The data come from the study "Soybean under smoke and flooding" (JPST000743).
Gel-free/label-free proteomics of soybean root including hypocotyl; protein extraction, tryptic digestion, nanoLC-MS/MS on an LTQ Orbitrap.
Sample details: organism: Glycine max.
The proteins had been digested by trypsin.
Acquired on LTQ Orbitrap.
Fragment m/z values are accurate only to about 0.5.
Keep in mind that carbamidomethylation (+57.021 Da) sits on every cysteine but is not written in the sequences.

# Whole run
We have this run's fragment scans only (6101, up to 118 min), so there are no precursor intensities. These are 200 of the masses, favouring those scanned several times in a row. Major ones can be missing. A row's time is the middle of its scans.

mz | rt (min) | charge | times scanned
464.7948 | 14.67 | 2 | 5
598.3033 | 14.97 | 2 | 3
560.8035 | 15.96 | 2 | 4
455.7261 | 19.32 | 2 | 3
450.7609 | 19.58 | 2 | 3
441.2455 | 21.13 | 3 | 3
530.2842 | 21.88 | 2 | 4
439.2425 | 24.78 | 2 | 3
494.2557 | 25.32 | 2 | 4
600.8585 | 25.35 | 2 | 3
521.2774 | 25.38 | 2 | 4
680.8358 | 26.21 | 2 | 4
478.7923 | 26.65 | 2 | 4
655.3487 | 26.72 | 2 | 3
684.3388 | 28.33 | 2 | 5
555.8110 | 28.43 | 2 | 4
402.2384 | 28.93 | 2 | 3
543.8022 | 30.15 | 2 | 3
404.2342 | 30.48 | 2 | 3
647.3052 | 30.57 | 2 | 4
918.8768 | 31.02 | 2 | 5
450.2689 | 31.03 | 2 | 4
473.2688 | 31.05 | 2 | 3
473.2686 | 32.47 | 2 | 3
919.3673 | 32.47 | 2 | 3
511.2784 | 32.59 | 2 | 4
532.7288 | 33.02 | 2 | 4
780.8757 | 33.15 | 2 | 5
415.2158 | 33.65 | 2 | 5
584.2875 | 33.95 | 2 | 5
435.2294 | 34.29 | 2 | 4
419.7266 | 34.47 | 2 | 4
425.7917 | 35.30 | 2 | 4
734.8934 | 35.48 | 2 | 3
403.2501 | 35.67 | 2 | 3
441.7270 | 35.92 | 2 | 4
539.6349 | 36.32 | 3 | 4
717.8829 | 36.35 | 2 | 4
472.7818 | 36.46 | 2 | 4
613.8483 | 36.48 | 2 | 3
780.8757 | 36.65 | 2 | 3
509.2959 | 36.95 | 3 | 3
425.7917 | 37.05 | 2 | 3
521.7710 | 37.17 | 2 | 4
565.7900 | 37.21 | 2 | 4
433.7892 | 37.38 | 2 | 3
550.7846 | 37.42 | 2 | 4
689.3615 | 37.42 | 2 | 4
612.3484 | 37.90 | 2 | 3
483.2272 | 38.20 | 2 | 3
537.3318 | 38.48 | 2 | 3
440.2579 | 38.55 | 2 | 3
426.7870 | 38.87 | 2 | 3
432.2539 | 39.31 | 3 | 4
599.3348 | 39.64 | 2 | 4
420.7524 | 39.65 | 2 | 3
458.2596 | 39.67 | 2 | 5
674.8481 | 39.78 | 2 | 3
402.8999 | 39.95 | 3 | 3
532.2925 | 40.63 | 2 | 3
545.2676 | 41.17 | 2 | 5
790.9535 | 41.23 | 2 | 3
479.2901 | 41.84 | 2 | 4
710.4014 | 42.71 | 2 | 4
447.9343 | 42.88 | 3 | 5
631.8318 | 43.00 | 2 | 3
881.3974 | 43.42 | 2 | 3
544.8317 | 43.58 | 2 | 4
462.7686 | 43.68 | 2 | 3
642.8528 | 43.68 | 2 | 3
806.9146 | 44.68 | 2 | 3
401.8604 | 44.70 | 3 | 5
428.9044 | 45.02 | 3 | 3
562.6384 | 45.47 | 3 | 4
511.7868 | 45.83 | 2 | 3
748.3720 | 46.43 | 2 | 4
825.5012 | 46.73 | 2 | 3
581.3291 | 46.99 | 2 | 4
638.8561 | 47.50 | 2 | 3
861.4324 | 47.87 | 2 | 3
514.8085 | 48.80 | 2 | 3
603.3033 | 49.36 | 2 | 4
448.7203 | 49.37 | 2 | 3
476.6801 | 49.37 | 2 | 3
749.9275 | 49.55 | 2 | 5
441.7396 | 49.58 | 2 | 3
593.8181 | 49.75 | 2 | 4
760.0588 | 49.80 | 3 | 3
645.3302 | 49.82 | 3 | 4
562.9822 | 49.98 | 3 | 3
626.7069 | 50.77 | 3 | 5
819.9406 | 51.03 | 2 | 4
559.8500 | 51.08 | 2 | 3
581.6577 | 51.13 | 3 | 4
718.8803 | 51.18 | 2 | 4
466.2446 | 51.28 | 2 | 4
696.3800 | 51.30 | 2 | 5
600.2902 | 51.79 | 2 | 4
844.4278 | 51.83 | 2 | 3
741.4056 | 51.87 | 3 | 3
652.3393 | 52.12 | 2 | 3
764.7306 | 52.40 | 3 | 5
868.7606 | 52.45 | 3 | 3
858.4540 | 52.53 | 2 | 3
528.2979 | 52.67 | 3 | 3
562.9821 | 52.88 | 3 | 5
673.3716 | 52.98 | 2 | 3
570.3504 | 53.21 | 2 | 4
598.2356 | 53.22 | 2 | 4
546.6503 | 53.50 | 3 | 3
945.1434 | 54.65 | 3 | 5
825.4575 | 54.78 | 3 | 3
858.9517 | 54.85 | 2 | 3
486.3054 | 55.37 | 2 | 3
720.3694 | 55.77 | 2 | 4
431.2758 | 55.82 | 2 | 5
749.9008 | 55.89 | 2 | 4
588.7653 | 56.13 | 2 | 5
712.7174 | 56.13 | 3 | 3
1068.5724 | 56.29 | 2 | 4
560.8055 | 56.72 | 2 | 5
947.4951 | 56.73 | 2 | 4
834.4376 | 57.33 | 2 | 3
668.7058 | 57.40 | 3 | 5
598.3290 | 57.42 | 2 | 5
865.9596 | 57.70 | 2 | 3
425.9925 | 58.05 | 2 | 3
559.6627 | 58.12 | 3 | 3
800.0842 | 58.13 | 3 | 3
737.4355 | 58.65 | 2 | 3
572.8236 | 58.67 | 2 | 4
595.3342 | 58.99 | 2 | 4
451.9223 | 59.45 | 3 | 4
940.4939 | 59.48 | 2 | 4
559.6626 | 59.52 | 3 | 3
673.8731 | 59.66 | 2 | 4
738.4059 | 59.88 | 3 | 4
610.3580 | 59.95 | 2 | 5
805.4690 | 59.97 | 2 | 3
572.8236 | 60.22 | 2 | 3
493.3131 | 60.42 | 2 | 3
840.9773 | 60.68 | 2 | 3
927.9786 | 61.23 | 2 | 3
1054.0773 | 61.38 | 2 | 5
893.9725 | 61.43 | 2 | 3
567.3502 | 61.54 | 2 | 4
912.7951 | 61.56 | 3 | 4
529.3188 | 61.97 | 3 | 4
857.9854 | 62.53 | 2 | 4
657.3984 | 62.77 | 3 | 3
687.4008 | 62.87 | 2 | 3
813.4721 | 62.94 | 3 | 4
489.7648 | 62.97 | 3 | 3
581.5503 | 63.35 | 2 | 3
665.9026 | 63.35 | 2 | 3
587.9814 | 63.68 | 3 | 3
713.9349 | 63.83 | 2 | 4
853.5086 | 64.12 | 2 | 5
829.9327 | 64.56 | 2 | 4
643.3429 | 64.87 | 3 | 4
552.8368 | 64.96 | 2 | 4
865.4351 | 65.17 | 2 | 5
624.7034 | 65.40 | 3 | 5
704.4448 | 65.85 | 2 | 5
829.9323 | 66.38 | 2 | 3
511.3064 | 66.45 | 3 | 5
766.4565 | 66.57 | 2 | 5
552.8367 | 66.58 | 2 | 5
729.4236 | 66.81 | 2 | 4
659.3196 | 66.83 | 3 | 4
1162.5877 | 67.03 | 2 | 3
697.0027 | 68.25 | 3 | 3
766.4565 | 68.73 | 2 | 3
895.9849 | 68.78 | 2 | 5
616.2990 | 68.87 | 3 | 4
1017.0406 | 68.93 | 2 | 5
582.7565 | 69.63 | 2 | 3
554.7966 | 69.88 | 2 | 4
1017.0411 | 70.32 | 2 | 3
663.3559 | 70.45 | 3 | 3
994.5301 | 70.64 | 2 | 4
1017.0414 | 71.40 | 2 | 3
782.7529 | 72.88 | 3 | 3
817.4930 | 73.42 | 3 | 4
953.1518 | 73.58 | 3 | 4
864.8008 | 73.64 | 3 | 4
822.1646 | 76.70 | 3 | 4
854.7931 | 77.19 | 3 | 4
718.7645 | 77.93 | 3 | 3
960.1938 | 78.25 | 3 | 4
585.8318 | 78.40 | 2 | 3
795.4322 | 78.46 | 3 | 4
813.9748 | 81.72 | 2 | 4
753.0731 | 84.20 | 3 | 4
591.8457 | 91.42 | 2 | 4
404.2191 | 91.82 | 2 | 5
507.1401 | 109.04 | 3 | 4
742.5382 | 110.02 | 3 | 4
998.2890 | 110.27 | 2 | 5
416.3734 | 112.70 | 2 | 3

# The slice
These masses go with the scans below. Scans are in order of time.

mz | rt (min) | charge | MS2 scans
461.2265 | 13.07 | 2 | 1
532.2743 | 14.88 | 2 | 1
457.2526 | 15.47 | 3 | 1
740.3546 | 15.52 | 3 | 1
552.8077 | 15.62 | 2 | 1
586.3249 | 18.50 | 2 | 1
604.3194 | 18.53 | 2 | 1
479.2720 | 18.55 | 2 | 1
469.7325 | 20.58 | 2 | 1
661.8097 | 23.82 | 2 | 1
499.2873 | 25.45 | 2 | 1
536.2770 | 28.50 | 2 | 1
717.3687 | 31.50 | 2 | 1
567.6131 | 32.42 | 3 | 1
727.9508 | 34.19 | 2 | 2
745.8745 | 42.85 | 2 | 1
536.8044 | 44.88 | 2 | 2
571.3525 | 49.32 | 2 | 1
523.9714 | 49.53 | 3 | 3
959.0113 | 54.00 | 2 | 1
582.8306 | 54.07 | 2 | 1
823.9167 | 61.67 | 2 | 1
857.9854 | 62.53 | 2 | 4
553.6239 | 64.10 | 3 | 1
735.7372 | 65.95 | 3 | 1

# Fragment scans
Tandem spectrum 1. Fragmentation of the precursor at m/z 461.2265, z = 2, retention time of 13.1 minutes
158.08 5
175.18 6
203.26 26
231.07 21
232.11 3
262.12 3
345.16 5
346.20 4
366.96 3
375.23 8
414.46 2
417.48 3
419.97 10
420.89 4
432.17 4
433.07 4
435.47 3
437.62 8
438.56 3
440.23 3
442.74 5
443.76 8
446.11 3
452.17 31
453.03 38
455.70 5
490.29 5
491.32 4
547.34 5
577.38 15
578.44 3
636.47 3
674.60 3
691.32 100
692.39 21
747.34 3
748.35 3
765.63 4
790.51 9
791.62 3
Best hit: MVNSDLSR (secure)
Fragment annotation: 175.18 (y1 +R), 262.12 (y2 +S), 375.23 (y3 +L), 490.29 (y4 +D), 577.38 (y5 +S), 691.32 (y6 +N), 790.51 (y7 +V), 231.07 (b2 +MV), 345.16 (b3 +N), 432.17 (b4 +S), 547.34 (b5 +D), 747.34 (b7 +LS), 158.08 (y1-NH3), 203.26 (a2), 452.17 (precursor-H2O^2), 578.44 (y5 13C), 692.39 (y6 13C), 791.62 (y7 13C)

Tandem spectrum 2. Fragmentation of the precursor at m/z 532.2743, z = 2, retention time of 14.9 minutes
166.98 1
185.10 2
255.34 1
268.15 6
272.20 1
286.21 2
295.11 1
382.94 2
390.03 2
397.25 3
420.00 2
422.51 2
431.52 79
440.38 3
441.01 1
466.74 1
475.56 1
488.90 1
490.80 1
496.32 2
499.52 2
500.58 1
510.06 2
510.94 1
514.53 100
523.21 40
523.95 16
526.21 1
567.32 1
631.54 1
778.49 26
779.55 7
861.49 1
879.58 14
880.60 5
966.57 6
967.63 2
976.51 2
Best hit: PSTPNAVSYK (secure)
Fragment annotation: 397.25 (y3 +SYK), 496.32 (y4 +V), 778.49 (y7 +PNA), 879.58 (y8 +T), 440.38 (y8^2), 966.57 (y9 +S), 431.52 (y8-H2O^2), 268.15 (b3-H2O), 523.21 (precursor-H2O^2), 779.55 (y7 13C), 880.60 (y8 13C), 967.63 (y9 13C)

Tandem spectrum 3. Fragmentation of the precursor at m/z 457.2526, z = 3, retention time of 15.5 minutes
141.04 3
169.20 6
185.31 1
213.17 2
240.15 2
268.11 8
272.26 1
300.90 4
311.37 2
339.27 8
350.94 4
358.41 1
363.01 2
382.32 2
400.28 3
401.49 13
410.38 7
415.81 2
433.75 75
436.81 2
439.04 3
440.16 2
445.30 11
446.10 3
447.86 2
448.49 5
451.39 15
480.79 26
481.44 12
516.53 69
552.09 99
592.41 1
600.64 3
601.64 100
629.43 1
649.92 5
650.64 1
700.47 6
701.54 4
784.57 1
Best hit: APVAAASSDSIKPR (secure)
Fragment annotation: 400.28 (y3 +KPR), 600.64 (y5 +SI), 300.90 (y5^2), 445.30 (y8^2 +SSD), 480.79 (y9^2 +A), 516.53 (y10^2 +A), 552.09 (y11^2 +A), 601.64 (y12^2 +V), 401.49 (y12^3), 649.92 (y13^2 +P), 433.75 (y13^3), 169.20 (b2 +AP), 268.11 (b3 +V), 339.27 (b4 +A), 410.38 (b5 +A), 481.44 (b6 +A), 141.04 (a2), 451.39 (precursor-H2O^3)

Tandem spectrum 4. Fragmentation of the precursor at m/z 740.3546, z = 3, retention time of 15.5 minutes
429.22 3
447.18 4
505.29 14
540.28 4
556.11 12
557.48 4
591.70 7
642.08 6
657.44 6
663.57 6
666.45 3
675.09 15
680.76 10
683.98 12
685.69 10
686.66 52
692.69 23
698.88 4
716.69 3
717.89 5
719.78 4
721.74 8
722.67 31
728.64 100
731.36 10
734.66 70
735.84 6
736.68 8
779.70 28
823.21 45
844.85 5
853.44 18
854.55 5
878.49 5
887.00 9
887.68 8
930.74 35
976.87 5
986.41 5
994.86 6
Best hit: GSSQSQSSTSTATRPGPAGMAPR (secure)
Fragment annotation: 853.44 (y9), 505.29 (y10^2 +R), 556.11 (y11^2 +T), 642.08 (y13^2 +TA), 685.69 (y14^2 +S), 779.70 (y16^2 +ST), 823.21 (y17^2 +S), 887.00 (y18^2 +Q), 930.74 (y19^2 +S), 692.69 (y21^3 +SQ), 721.74 (y22^3 +S), 447.18 (b5), 683.98 (b14^2), 844.85 (b18^2), 429.22 (b5-H2O), 731.36 (b8-H2O), 675.09 (b14-H2O^2), 734.66 (precursor-H2O^3), 854.55 (y9 13C)

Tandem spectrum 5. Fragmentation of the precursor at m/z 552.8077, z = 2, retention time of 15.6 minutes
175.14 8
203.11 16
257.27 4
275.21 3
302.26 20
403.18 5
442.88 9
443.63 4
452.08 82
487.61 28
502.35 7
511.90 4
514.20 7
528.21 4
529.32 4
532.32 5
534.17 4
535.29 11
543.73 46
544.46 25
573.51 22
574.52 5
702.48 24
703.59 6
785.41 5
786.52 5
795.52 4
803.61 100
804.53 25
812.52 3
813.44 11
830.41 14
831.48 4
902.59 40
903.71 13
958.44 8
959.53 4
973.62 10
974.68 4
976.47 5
Best hit: MAVTEANLKK (secure)
Fragment annotation: 275.21 (y2 +KK), 502.35 (y4 +NL), 573.51 (y5 +A), 702.48 (y6 +E), 803.61 (y7 +T), 902.59 (y8 +V), 452.08 (y8^2), 973.62 (y9 +A), 487.61 (y9^2), 203.11 (b2 +MA), 302.26 (b3 +V), 403.18 (b4 +T), 532.32 (b5 +E), 830.41 (b8 +ANL), 958.44 (b9 +K), 257.27 (y2-H2O), 785.41 (y7-H2O), 442.88 (y8-H2O^2), 514.20 (b5-H2O), 812.52 (b8-H2O), 813.44 (b8-NH3), 175.14 (a2), 543.73 (precursor-H2O^2), 574.52 (y5 13C), 703.59 (y6 13C), 804.53 (y7 13C), 831.48 (b8 13C), 903.71 (y8 13C), 959.53 (b9 13C), 974.68 (y9 13C)

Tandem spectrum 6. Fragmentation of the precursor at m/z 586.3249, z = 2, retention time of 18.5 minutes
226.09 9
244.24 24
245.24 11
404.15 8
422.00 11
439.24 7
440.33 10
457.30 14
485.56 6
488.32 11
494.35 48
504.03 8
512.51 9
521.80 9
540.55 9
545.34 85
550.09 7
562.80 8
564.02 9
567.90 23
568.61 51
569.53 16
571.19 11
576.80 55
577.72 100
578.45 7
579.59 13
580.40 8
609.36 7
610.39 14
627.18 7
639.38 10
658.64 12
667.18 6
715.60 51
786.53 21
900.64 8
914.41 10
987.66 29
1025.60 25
Best hit: AISNAGLGNQVK (secure)
Fragment annotation: 488.32 (y4), 545.34 (y5 +G), 715.60 (y7 +GL), 786.53 (y8 +A), 900.64 (y9 +N), 987.66 (y10 +S), 494.35 (y10^2), 457.30 (b5), 1025.60 (b11), 485.56 (y10-H2O^2), 439.24 (b5-H2O), 440.33 (b5-NH3), 609.36 (b7-H2O), 610.39 (b7-NH3), 244.24 (a3), 577.72 (precursor-H2O^2)

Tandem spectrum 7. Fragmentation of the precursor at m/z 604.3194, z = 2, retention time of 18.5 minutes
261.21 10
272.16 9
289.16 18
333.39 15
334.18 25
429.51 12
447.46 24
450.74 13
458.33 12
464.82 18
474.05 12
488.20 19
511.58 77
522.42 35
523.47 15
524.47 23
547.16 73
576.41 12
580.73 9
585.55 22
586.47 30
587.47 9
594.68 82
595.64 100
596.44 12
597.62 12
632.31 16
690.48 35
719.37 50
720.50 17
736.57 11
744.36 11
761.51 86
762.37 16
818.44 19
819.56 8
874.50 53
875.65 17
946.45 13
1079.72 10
Best hit: DAFLANEATKK (secure)
Fragment annotation: 576.41 (y5), 690.48 (y6 +N), 761.51 (y7 +A), 874.50 (y8 +L), 511.58 (y9^2 +F), 547.16 (y10^2 +A), 334.18 (b3 +DAF), 632.31 (b6 +LAN), 447.46 (y4 or b4), 744.36 (b7-NH3 or y7-NH3), 595.64 (precursor-H2O^2), 762.37 (y7 13C), 875.65 (y8 13C)

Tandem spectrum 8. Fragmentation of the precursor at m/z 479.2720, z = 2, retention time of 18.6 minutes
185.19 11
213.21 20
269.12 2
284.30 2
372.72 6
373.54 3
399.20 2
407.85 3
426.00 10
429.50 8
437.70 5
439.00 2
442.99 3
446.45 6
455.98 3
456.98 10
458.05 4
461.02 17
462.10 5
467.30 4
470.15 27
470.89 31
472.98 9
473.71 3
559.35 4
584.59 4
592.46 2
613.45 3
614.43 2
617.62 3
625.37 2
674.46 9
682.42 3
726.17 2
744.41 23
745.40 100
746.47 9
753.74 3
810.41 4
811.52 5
Best hit: LVADLNNAK (secure)
Fragment annotation: 446.45 (y4), 559.35 (y5 +L), 674.46 (y6 +D), 745.40 (y7 +A), 213.21 (b2 +LV), 284.30 (b3 +A), 399.20 (b4 +D), 811.52 (b8), 185.19 (a2), 470.15 (precursor-H2O^2), 746.47 (y7 13C)

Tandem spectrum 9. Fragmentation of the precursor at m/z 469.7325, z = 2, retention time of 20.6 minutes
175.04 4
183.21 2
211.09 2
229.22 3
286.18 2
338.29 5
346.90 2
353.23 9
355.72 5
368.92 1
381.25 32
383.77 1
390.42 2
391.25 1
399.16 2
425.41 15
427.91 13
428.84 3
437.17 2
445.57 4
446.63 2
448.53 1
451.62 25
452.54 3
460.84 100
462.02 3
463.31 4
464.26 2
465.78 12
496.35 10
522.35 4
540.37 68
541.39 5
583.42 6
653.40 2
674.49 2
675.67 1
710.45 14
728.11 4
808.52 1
Best hit: EVGLDSYR (secure)
Fragment annotation: 338.29 (y2 +YR), 425.41 (y3 +S), 540.37 (y4 +D), 710.45 (y6 +GL), 355.72 (y6^2), 229.22 (b2 +EV), 522.35 (y4-H2O), 381.25 (b4-H2O), 496.35 (b5-H2O), 583.42 (b6-H2O), 460.84 (precursor-H2O^2), 541.39 (y4 13C)

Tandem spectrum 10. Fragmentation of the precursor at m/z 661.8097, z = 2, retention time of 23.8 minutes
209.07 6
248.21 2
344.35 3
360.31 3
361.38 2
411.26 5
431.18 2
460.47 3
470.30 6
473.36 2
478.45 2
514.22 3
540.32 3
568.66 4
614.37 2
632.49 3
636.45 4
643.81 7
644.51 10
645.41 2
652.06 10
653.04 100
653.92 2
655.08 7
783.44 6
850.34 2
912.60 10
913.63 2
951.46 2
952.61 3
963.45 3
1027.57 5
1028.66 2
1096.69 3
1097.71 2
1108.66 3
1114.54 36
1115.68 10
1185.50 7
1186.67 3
Best hit: HASDEFYLGQR (secure)
Fragment annotation: 360.31 (y3 +GQR), 473.36 (y4 +L), 636.45 (y5 +Y), 783.44 (y6 +F), 912.60 (y7 +E), 1027.57 (y8 +D), 1114.54 (y9 +S), 1185.50 (y10 +A), 209.07 (b2 +HA), 411.26 (b4 +SD), 540.32 (b5 +E), 344.35 (b6^2 +F), 850.34 (b7 +Y), 963.45 (b8 +L), 1096.69 (y9-H2O), 653.04 (precursor-H2O^2), 913.63 (y7 13C), 1028.66 (y8 13C), 1097.71 (y9-H2O 13C), 1115.68 (y9 13C), 1186.67 (y10 13C)

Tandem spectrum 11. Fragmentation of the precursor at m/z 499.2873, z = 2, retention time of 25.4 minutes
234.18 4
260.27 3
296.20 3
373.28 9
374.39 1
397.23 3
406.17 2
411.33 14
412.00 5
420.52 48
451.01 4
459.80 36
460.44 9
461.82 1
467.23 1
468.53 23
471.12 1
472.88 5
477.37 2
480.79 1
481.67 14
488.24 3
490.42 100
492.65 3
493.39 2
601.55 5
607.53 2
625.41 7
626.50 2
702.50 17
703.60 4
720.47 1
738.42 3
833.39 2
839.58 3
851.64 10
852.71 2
Best hit: GTHTLDLIK (secure)
Fragment annotation: 260.27 (y2 +IK), 373.28 (y3 +L), 488.24 (y4 +D), 601.55 (y5 +L), 702.50 (y6 +T), 839.58 (y7 +H), 420.52 (y7^2), 296.20 (b3 +GTH), 397.23 (b4 +T), 625.41 (b6 +LD), 738.42 (b7 +L), 851.64 (b8 +I), 411.33 (y7-H2O^2), 720.47 (b7-H2O), 490.42 (precursor-H2O^2), 374.39 (y3 13C), 626.50 (b6 13C), 703.60 (y6 13C), 852.71 (b8 13C)

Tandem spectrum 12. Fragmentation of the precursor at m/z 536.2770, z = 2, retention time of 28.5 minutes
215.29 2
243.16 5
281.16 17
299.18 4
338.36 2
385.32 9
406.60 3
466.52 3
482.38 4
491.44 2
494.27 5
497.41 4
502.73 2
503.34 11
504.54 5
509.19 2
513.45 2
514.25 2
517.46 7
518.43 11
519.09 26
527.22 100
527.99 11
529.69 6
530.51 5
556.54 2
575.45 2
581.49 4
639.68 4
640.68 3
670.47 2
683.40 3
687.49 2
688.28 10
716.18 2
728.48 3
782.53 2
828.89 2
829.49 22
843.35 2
Best hit: LETFSGVYR (secure)
Fragment annotation: 338.36 (y2 +YR), 494.27 (y4 +GV), 581.49 (y5 +S), 728.48 (y6 +F), 829.49 (y7 +T), 243.16 (b2 +LE), 491.44 (b4 +TF), 215.29 (a2), 527.22 (precursor-H2O^2)

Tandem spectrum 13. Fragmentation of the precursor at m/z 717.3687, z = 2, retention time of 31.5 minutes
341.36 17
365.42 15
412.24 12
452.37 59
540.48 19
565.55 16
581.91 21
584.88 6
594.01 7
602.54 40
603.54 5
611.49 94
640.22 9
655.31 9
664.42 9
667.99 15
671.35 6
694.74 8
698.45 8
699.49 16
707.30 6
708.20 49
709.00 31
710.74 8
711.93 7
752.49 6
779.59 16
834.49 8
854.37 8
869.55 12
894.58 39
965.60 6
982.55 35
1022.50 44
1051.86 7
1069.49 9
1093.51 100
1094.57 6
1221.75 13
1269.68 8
Best hit: VLQAQDDVISSMK (secure)
Fragment annotation: 365.42 (y3 +SMK), 452.37 (y4 +S), 565.55 (y5 +I), 664.42 (y6 +V), 779.59 (y7 +D), 894.58 (y8 +D), 1022.50 (y9 +Q), 1093.51 (y10 +A), 1221.75 (y11 +Q), 611.49 (y11^2), 667.99 (y12^2 +L), 341.36 (b3 +VLQ), 412.24 (b4 +A), 540.48 (b5 +Q), 655.31 (b6 +D), 869.55 (b8 +DV), 982.55 (b9 +I), 1069.49 (b10 +S), 602.54 (y11-H2O^2), 752.49 (b7-H2O), 965.60 (b9-NH3), 1051.86 (b10-H2O), 1269.68 (b12-H2O), 708.20 (precursor-H2O^2), 1094.57 (y10 13C)

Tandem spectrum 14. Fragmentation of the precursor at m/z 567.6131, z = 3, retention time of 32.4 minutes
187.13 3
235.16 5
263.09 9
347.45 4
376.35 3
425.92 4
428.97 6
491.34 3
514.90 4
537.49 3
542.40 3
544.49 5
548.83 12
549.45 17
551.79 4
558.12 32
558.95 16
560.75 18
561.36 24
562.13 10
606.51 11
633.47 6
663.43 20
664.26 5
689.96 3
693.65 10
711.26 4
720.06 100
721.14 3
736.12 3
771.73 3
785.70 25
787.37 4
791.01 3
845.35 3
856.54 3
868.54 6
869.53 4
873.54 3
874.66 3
Best hit: MMLNAGNIYPHNTPK (secure)
Fragment annotation: 693.65 (y6), 856.54 (y7 +Y), 428.97 (y7^2), 542.40 (y9^2 +NI), 606.51 (y11^2 +AG), 663.43 (y12^2 +N), 720.06 (y13^2 +L), 785.70 (y14^2 +M), 263.09 (b2 +MM), 376.35 (b3 +L), 561.36 (b5 +NA), 845.35 (b8 +GNI), 235.16 (a2)

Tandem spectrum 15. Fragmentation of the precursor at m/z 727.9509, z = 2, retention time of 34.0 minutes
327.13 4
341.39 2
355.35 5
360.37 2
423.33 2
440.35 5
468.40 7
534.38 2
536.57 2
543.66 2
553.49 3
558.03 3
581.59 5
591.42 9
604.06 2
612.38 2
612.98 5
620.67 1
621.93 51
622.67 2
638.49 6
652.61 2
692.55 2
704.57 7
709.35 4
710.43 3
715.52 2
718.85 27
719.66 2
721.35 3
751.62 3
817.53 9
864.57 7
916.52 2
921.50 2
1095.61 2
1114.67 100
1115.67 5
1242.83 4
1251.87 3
Best hit: VIKPTVLIGSSGVGK (secure)
Fragment annotation: 360.37 (y4), 534.38 (y6 +SS), 591.42 (y7 +G), 704.57 (y8 +I), 817.53 (y9 +L), 916.52 (y10 +V), 1114.67 (y12 +PT), 558.03 (y12^2), 1242.83 (y13 +K), 621.93 (y13^2), 638.49 (b6), 751.62 (b7 +L), 864.57 (b8 +I), 1251.87 (b13), 612.98 (y13-H2O^2), 718.85 (precursor-H2O^2), 1115.67 (y12 13C)

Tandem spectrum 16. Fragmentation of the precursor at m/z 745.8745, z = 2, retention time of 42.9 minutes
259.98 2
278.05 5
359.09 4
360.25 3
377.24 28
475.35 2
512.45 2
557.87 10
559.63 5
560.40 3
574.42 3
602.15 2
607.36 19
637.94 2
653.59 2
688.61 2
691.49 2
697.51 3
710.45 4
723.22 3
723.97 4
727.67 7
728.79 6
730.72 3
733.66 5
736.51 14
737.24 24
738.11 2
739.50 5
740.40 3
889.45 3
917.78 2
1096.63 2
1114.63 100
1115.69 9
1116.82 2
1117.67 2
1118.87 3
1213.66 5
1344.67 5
Best hit: NYVPTWAFDHIK (secure)
Fragment annotation: 512.45 (y4), 1114.63 (y9), 557.87 (y9^2), 607.36 (y10^2 +V), 278.05 (b2 +NY), 377.24 (b3 +V), 1344.67 (b11), 1096.63 (y9-H2O), 359.09 (b3-H2O), 737.24 (precursor-H2O^2), 1115.69 (y9 13C)

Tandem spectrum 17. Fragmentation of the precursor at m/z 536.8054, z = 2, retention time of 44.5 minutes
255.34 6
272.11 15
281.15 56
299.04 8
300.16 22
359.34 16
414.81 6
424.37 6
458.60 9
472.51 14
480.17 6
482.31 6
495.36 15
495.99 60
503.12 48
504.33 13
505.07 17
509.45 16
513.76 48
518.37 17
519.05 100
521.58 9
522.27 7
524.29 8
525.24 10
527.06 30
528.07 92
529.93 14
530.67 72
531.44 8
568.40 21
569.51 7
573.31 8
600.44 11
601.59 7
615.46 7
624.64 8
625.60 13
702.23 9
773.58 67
Best hit: WLSLDPTLK (probable)
Fragment annotation: 573.31 (y5), 773.58 (y7 +SL), 300.16 (b2 +WL), 615.46 (b5 +SLD), 482.31 (b4-H2O), 272.11 (a2), 359.34 (a3), 528.07 (precursor-H2O^2)

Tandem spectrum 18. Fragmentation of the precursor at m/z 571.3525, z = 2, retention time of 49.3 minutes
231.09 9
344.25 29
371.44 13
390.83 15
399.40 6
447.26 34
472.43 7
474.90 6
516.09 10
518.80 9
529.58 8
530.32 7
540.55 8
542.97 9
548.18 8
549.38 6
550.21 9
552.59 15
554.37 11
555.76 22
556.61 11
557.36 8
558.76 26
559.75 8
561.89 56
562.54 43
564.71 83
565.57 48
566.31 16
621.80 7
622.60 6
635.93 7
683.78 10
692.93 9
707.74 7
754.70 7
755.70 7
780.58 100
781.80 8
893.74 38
Best hit: FTLPPNLVLK (secure)
Fragment annotation: 472.43 (y4), 683.78 (y6 +PN), 780.58 (y7 +P), 390.83 (y7^2), 893.74 (y8 +L), 447.26 (y8^2), 344.25 (b3-H2O), 755.70 (a7), 561.89 (precursor-H2O^2)

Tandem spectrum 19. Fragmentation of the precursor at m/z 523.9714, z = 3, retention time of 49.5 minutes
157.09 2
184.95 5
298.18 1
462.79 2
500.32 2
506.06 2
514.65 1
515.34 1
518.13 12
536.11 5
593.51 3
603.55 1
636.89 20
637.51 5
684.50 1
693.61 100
Best hit: ALLSDPVFRPLVDK (probable)
Fragment annotation: 536.11 (y9^2), 593.51 (y10^2 +D), 636.89 (y11^2 +S), 693.61 (y12^2 +L), 462.79 (y12^3), 184.95 (b2 +AL), 518.13 (precursor-H2O^3)

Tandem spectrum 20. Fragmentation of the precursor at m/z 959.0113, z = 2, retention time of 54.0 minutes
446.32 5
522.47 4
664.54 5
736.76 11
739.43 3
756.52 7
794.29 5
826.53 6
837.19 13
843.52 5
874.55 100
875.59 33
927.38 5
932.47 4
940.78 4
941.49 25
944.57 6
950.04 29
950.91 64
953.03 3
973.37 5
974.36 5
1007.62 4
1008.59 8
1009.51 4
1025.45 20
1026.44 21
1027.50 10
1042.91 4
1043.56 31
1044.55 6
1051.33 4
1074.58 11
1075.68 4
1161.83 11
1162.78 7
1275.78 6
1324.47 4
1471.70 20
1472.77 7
Best hit: none found

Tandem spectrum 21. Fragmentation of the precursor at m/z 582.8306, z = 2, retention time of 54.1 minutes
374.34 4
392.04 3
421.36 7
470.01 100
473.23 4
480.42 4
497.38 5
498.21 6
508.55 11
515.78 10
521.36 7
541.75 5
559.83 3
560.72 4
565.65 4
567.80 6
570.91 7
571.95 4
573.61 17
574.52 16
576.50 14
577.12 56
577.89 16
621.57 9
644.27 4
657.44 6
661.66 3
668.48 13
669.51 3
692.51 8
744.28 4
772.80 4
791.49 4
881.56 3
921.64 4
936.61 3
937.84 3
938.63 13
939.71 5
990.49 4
Best hit: GLINVFFAQR (secure)
Fragment annotation: 374.34 (y3 +AQR), 521.36 (y4 +F), 668.48 (y5 +F), 881.56 (y7 +NV), 497.38 (b5), 791.49 (b7 +FF), 990.49 (b9 +AQ), 480.42 (b5-NH3), 573.61 (precursor-H2O^2), 669.51 (y5 13C)

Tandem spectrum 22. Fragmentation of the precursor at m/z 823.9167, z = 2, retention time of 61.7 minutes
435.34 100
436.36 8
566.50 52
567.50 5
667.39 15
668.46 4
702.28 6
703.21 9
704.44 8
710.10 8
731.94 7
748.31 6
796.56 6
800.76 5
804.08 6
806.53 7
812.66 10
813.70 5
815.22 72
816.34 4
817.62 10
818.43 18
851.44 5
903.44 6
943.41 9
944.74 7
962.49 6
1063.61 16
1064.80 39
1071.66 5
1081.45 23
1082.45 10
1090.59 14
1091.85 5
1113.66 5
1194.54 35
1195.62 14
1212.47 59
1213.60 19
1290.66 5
Best hit: VSAVSLFFETMPYR (secure)
Fragment annotation: 435.34 (y3 +PYR), 566.50 (y4 +M), 667.39 (y5 +T), 796.56 (y6 +E), 943.41 (y7 +F), 1090.59 (y8 +F), 1290.66 (y10 +SL), 851.44 (b8), 1081.45 (b10 +ET), 1212.47 (b11 +M), 962.49 (b9-H2O), 1063.61 (b10-H2O), 1194.54 (b11-H2O), 815.22 (precursor-H2O^2), 436.36 (y3 13C), 567.50 (y4 13C), 668.46 (y5 13C), 1082.45 (b10 13C), 1195.62 (b11-H2O 13C), 1213.60 (b11 13C)

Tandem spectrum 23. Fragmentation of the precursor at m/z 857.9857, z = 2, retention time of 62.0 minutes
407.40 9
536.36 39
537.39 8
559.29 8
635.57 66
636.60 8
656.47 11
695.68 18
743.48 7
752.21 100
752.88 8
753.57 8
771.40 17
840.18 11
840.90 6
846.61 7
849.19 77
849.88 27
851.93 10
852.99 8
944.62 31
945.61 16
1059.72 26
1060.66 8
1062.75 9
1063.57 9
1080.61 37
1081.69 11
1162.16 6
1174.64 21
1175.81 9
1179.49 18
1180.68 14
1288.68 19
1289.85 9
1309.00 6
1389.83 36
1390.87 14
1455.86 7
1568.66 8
Best hit: LVLTNDDPLVVEFLK (secure)
Fragment annotation: 407.40 (y3 +FLK), 536.36 (y4 +E), 635.57 (y5 +V), 944.62 (y8 +PLV), 1059.72 (y9 +D), 1174.64 (y10 +D), 1288.68 (y11 +N), 1389.83 (y12 +T), 695.68 (y12^2), 752.21 (y13^2 +L), 656.47 (b6), 771.40 (b7 +D), 1080.61 (b10 +PLV), 1179.49 (b11 +V), 1309.00 (b12 +E), 1455.86 (b13 +F), 1568.66 (b14 +L), 753.57 (b7-H2O), 1062.75 (b10-H2O), 1063.57 (b10-NH3), 849.19 (precursor-H2O^2), 849.88 (precursor-NH3^2), 537.39 (y4 13C), 636.60 (y5 13C), 945.61 (y8 13C), 1060.66 (y9 13C), 1081.69 (b10 13C), 1175.81 (y10 13C), 1180.68 (b11 13C), 1289.85 (y11 13C), 1390.87 (y12 13C)

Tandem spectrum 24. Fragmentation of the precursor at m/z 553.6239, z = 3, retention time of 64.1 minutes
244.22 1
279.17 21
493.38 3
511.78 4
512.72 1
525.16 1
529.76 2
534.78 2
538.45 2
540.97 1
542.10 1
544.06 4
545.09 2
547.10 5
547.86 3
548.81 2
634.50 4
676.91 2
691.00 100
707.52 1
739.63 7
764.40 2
Best hit: LFILDHHDYLIPY (favoured)
Fragment annotation: 279.17 (y2 +PY), 691.00 (b11^2), 493.38 (b12^3 +P)

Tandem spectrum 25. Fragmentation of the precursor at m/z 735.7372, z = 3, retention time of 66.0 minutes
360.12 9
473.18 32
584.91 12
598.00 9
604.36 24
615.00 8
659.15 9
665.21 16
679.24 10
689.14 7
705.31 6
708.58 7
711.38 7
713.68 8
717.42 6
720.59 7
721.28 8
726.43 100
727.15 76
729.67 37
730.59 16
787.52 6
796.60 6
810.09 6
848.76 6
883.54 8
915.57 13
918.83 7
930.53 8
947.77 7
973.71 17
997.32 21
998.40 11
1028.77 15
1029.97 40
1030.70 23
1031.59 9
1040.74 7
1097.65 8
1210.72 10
Best hit: VSLLLYHATPVYESLQMLK (probable)
Fragment annotation: 360.12 (y6^2), 604.36 (y10^2), 598.00 (b11^2), 679.24 (b12^2 +Y), 787.52 (b14^2 +ES), 973.71 (b17^2 +LQM), 1029.97 (b18^2 +L), 729.67 (precursor-H2O^3)

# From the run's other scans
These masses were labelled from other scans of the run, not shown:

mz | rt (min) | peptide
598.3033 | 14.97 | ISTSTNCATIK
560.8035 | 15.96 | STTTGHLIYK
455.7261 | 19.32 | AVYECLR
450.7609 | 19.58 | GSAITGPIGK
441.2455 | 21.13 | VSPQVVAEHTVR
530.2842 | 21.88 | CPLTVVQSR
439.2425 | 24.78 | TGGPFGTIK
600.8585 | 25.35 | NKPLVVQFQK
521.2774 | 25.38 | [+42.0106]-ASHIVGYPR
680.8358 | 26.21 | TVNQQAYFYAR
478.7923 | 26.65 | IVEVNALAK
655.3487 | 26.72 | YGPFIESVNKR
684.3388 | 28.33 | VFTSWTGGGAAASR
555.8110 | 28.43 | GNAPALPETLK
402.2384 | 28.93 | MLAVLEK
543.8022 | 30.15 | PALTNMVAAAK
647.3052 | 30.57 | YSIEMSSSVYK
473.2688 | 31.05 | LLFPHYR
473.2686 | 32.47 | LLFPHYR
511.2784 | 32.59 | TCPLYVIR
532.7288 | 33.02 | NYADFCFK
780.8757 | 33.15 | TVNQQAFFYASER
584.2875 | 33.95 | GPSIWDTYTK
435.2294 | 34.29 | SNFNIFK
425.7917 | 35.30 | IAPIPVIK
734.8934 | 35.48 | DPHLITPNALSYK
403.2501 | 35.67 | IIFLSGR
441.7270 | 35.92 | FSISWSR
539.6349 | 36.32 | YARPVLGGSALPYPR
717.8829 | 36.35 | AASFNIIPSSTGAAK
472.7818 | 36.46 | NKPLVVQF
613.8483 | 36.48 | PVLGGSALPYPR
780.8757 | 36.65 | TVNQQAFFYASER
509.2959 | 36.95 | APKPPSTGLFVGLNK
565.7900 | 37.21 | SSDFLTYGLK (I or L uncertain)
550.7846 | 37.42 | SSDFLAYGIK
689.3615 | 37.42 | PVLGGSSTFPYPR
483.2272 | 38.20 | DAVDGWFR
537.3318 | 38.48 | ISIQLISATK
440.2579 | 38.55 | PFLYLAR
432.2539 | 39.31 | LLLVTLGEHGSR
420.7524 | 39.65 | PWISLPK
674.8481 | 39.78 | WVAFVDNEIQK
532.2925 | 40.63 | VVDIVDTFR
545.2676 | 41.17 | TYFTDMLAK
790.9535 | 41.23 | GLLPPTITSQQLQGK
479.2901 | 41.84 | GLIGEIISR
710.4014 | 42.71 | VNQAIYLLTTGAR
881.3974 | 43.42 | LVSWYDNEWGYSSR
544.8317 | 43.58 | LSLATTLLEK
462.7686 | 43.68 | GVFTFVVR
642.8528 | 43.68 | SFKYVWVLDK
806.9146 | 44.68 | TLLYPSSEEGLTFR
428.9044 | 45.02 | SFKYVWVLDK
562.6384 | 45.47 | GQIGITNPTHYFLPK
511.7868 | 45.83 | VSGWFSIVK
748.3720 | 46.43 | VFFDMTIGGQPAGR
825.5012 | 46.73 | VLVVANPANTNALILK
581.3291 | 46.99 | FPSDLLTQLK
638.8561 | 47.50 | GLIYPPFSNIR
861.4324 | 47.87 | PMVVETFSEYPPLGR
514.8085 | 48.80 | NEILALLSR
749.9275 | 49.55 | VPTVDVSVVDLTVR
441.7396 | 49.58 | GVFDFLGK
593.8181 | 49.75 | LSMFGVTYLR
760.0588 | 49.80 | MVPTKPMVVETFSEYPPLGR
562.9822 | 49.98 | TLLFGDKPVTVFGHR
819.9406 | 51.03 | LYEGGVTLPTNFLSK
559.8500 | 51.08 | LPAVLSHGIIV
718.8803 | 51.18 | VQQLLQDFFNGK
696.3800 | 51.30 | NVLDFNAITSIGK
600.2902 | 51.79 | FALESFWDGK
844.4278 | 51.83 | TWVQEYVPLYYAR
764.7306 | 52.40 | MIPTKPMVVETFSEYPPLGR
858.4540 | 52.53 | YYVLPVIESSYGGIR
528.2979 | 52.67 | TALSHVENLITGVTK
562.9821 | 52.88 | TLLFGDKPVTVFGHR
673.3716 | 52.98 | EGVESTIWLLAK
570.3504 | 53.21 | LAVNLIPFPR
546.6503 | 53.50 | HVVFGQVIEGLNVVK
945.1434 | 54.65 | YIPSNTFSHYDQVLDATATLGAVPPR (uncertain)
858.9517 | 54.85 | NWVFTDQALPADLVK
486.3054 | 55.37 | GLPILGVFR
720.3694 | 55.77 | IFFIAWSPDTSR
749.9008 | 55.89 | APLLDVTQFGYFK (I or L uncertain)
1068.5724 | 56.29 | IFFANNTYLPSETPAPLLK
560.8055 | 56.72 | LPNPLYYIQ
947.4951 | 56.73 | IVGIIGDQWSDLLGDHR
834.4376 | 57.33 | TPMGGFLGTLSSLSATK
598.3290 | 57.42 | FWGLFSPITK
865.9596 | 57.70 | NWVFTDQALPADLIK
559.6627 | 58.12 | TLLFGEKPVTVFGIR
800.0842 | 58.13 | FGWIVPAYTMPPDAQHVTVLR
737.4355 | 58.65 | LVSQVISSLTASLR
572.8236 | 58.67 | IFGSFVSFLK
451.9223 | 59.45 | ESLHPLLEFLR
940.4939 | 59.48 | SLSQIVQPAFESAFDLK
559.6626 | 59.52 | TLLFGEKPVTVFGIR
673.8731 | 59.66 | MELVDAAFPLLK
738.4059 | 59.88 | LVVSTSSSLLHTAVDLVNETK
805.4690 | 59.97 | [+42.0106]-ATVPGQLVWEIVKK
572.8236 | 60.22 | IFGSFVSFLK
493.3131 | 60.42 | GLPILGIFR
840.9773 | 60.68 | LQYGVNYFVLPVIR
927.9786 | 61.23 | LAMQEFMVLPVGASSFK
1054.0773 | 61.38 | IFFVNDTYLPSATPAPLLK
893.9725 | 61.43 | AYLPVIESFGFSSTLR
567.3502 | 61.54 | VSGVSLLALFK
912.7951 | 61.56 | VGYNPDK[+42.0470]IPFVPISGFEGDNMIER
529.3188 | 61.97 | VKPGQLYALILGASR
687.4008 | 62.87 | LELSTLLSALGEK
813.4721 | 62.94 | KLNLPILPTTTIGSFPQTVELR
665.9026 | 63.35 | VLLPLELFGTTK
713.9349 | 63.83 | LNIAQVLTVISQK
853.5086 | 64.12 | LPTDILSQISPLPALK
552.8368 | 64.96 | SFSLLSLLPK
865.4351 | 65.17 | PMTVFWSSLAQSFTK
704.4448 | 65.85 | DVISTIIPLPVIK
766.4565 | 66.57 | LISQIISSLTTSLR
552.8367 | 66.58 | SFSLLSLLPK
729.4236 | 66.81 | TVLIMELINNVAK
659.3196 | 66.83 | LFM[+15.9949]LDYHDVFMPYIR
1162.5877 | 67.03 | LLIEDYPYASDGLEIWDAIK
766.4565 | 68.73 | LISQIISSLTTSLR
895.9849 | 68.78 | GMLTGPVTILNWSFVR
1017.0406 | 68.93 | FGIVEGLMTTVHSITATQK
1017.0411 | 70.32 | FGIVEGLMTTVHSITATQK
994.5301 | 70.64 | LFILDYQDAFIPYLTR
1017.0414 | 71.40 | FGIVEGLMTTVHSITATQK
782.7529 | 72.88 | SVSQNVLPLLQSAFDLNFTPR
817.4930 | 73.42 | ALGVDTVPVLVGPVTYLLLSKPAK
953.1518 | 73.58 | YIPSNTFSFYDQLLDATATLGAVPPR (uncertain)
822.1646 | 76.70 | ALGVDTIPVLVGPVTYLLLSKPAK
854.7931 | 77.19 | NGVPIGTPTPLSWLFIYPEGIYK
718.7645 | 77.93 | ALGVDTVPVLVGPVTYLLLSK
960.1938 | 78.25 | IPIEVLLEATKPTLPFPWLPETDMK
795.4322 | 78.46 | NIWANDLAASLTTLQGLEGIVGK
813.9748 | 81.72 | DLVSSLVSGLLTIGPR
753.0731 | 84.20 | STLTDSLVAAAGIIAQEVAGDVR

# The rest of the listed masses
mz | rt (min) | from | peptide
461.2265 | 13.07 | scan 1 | MVNSDLSR
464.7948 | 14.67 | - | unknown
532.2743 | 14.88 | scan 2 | PSTPNAVSYK
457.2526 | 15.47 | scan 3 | APVAAASSDSIKPR
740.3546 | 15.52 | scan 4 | GSSQSQSSTSTATRPGPAGMAPR
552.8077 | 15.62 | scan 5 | MAVTEANLKK
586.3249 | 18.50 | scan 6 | AISNAGLGNQVK
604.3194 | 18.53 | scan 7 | DAFLANEATKK
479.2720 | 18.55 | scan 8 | LVADLNNAK
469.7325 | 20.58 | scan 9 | EVGLDSYR
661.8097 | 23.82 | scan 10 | HASDEFYLGQR
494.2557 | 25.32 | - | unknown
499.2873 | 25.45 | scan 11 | GTHTLDLIK
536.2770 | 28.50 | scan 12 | LETFSGVYR
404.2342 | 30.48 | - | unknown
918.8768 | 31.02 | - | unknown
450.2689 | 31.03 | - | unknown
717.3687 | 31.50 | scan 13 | VLQAQDDVISSMK
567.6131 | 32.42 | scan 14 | MMLNAGNIYPHNTPK
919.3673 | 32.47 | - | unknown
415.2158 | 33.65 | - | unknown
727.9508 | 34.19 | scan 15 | VIKPTVLIGSSGVGK
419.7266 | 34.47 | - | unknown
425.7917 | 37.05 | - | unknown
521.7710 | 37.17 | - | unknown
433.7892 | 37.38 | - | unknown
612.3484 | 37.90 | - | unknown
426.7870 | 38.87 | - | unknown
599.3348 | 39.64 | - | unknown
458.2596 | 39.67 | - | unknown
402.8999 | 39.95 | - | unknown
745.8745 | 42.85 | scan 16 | NYVPTWAFDHIK
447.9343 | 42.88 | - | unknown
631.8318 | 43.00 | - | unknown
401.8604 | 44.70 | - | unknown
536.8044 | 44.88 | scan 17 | WLSLDPTLK
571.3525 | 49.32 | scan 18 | FTLPPNLVLK
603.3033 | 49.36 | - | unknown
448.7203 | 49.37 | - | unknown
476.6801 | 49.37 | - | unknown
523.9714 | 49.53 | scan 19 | ALLSDPVFRPLVDK
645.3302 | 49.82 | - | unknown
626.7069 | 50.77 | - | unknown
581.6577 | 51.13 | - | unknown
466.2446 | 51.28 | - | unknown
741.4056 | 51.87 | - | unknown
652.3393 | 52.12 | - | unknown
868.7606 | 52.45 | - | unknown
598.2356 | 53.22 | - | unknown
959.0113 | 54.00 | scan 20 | unknown
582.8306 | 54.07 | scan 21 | GLINVFFAQR
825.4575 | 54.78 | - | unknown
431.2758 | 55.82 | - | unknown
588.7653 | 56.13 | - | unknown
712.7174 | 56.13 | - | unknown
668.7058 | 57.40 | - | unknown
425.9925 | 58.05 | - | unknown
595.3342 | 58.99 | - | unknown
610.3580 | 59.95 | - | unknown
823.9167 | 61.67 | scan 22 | VSAVSLFFETMPYR
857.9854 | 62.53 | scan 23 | LVLTNDDPLVVEFLK
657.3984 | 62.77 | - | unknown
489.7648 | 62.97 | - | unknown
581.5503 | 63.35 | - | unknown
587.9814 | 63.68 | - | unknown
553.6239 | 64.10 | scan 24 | LFILDHHDYLIPY (uncertain)
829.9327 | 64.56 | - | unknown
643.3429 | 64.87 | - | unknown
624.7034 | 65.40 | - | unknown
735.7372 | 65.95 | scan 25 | VSLLLYHATPVYESLQMLK
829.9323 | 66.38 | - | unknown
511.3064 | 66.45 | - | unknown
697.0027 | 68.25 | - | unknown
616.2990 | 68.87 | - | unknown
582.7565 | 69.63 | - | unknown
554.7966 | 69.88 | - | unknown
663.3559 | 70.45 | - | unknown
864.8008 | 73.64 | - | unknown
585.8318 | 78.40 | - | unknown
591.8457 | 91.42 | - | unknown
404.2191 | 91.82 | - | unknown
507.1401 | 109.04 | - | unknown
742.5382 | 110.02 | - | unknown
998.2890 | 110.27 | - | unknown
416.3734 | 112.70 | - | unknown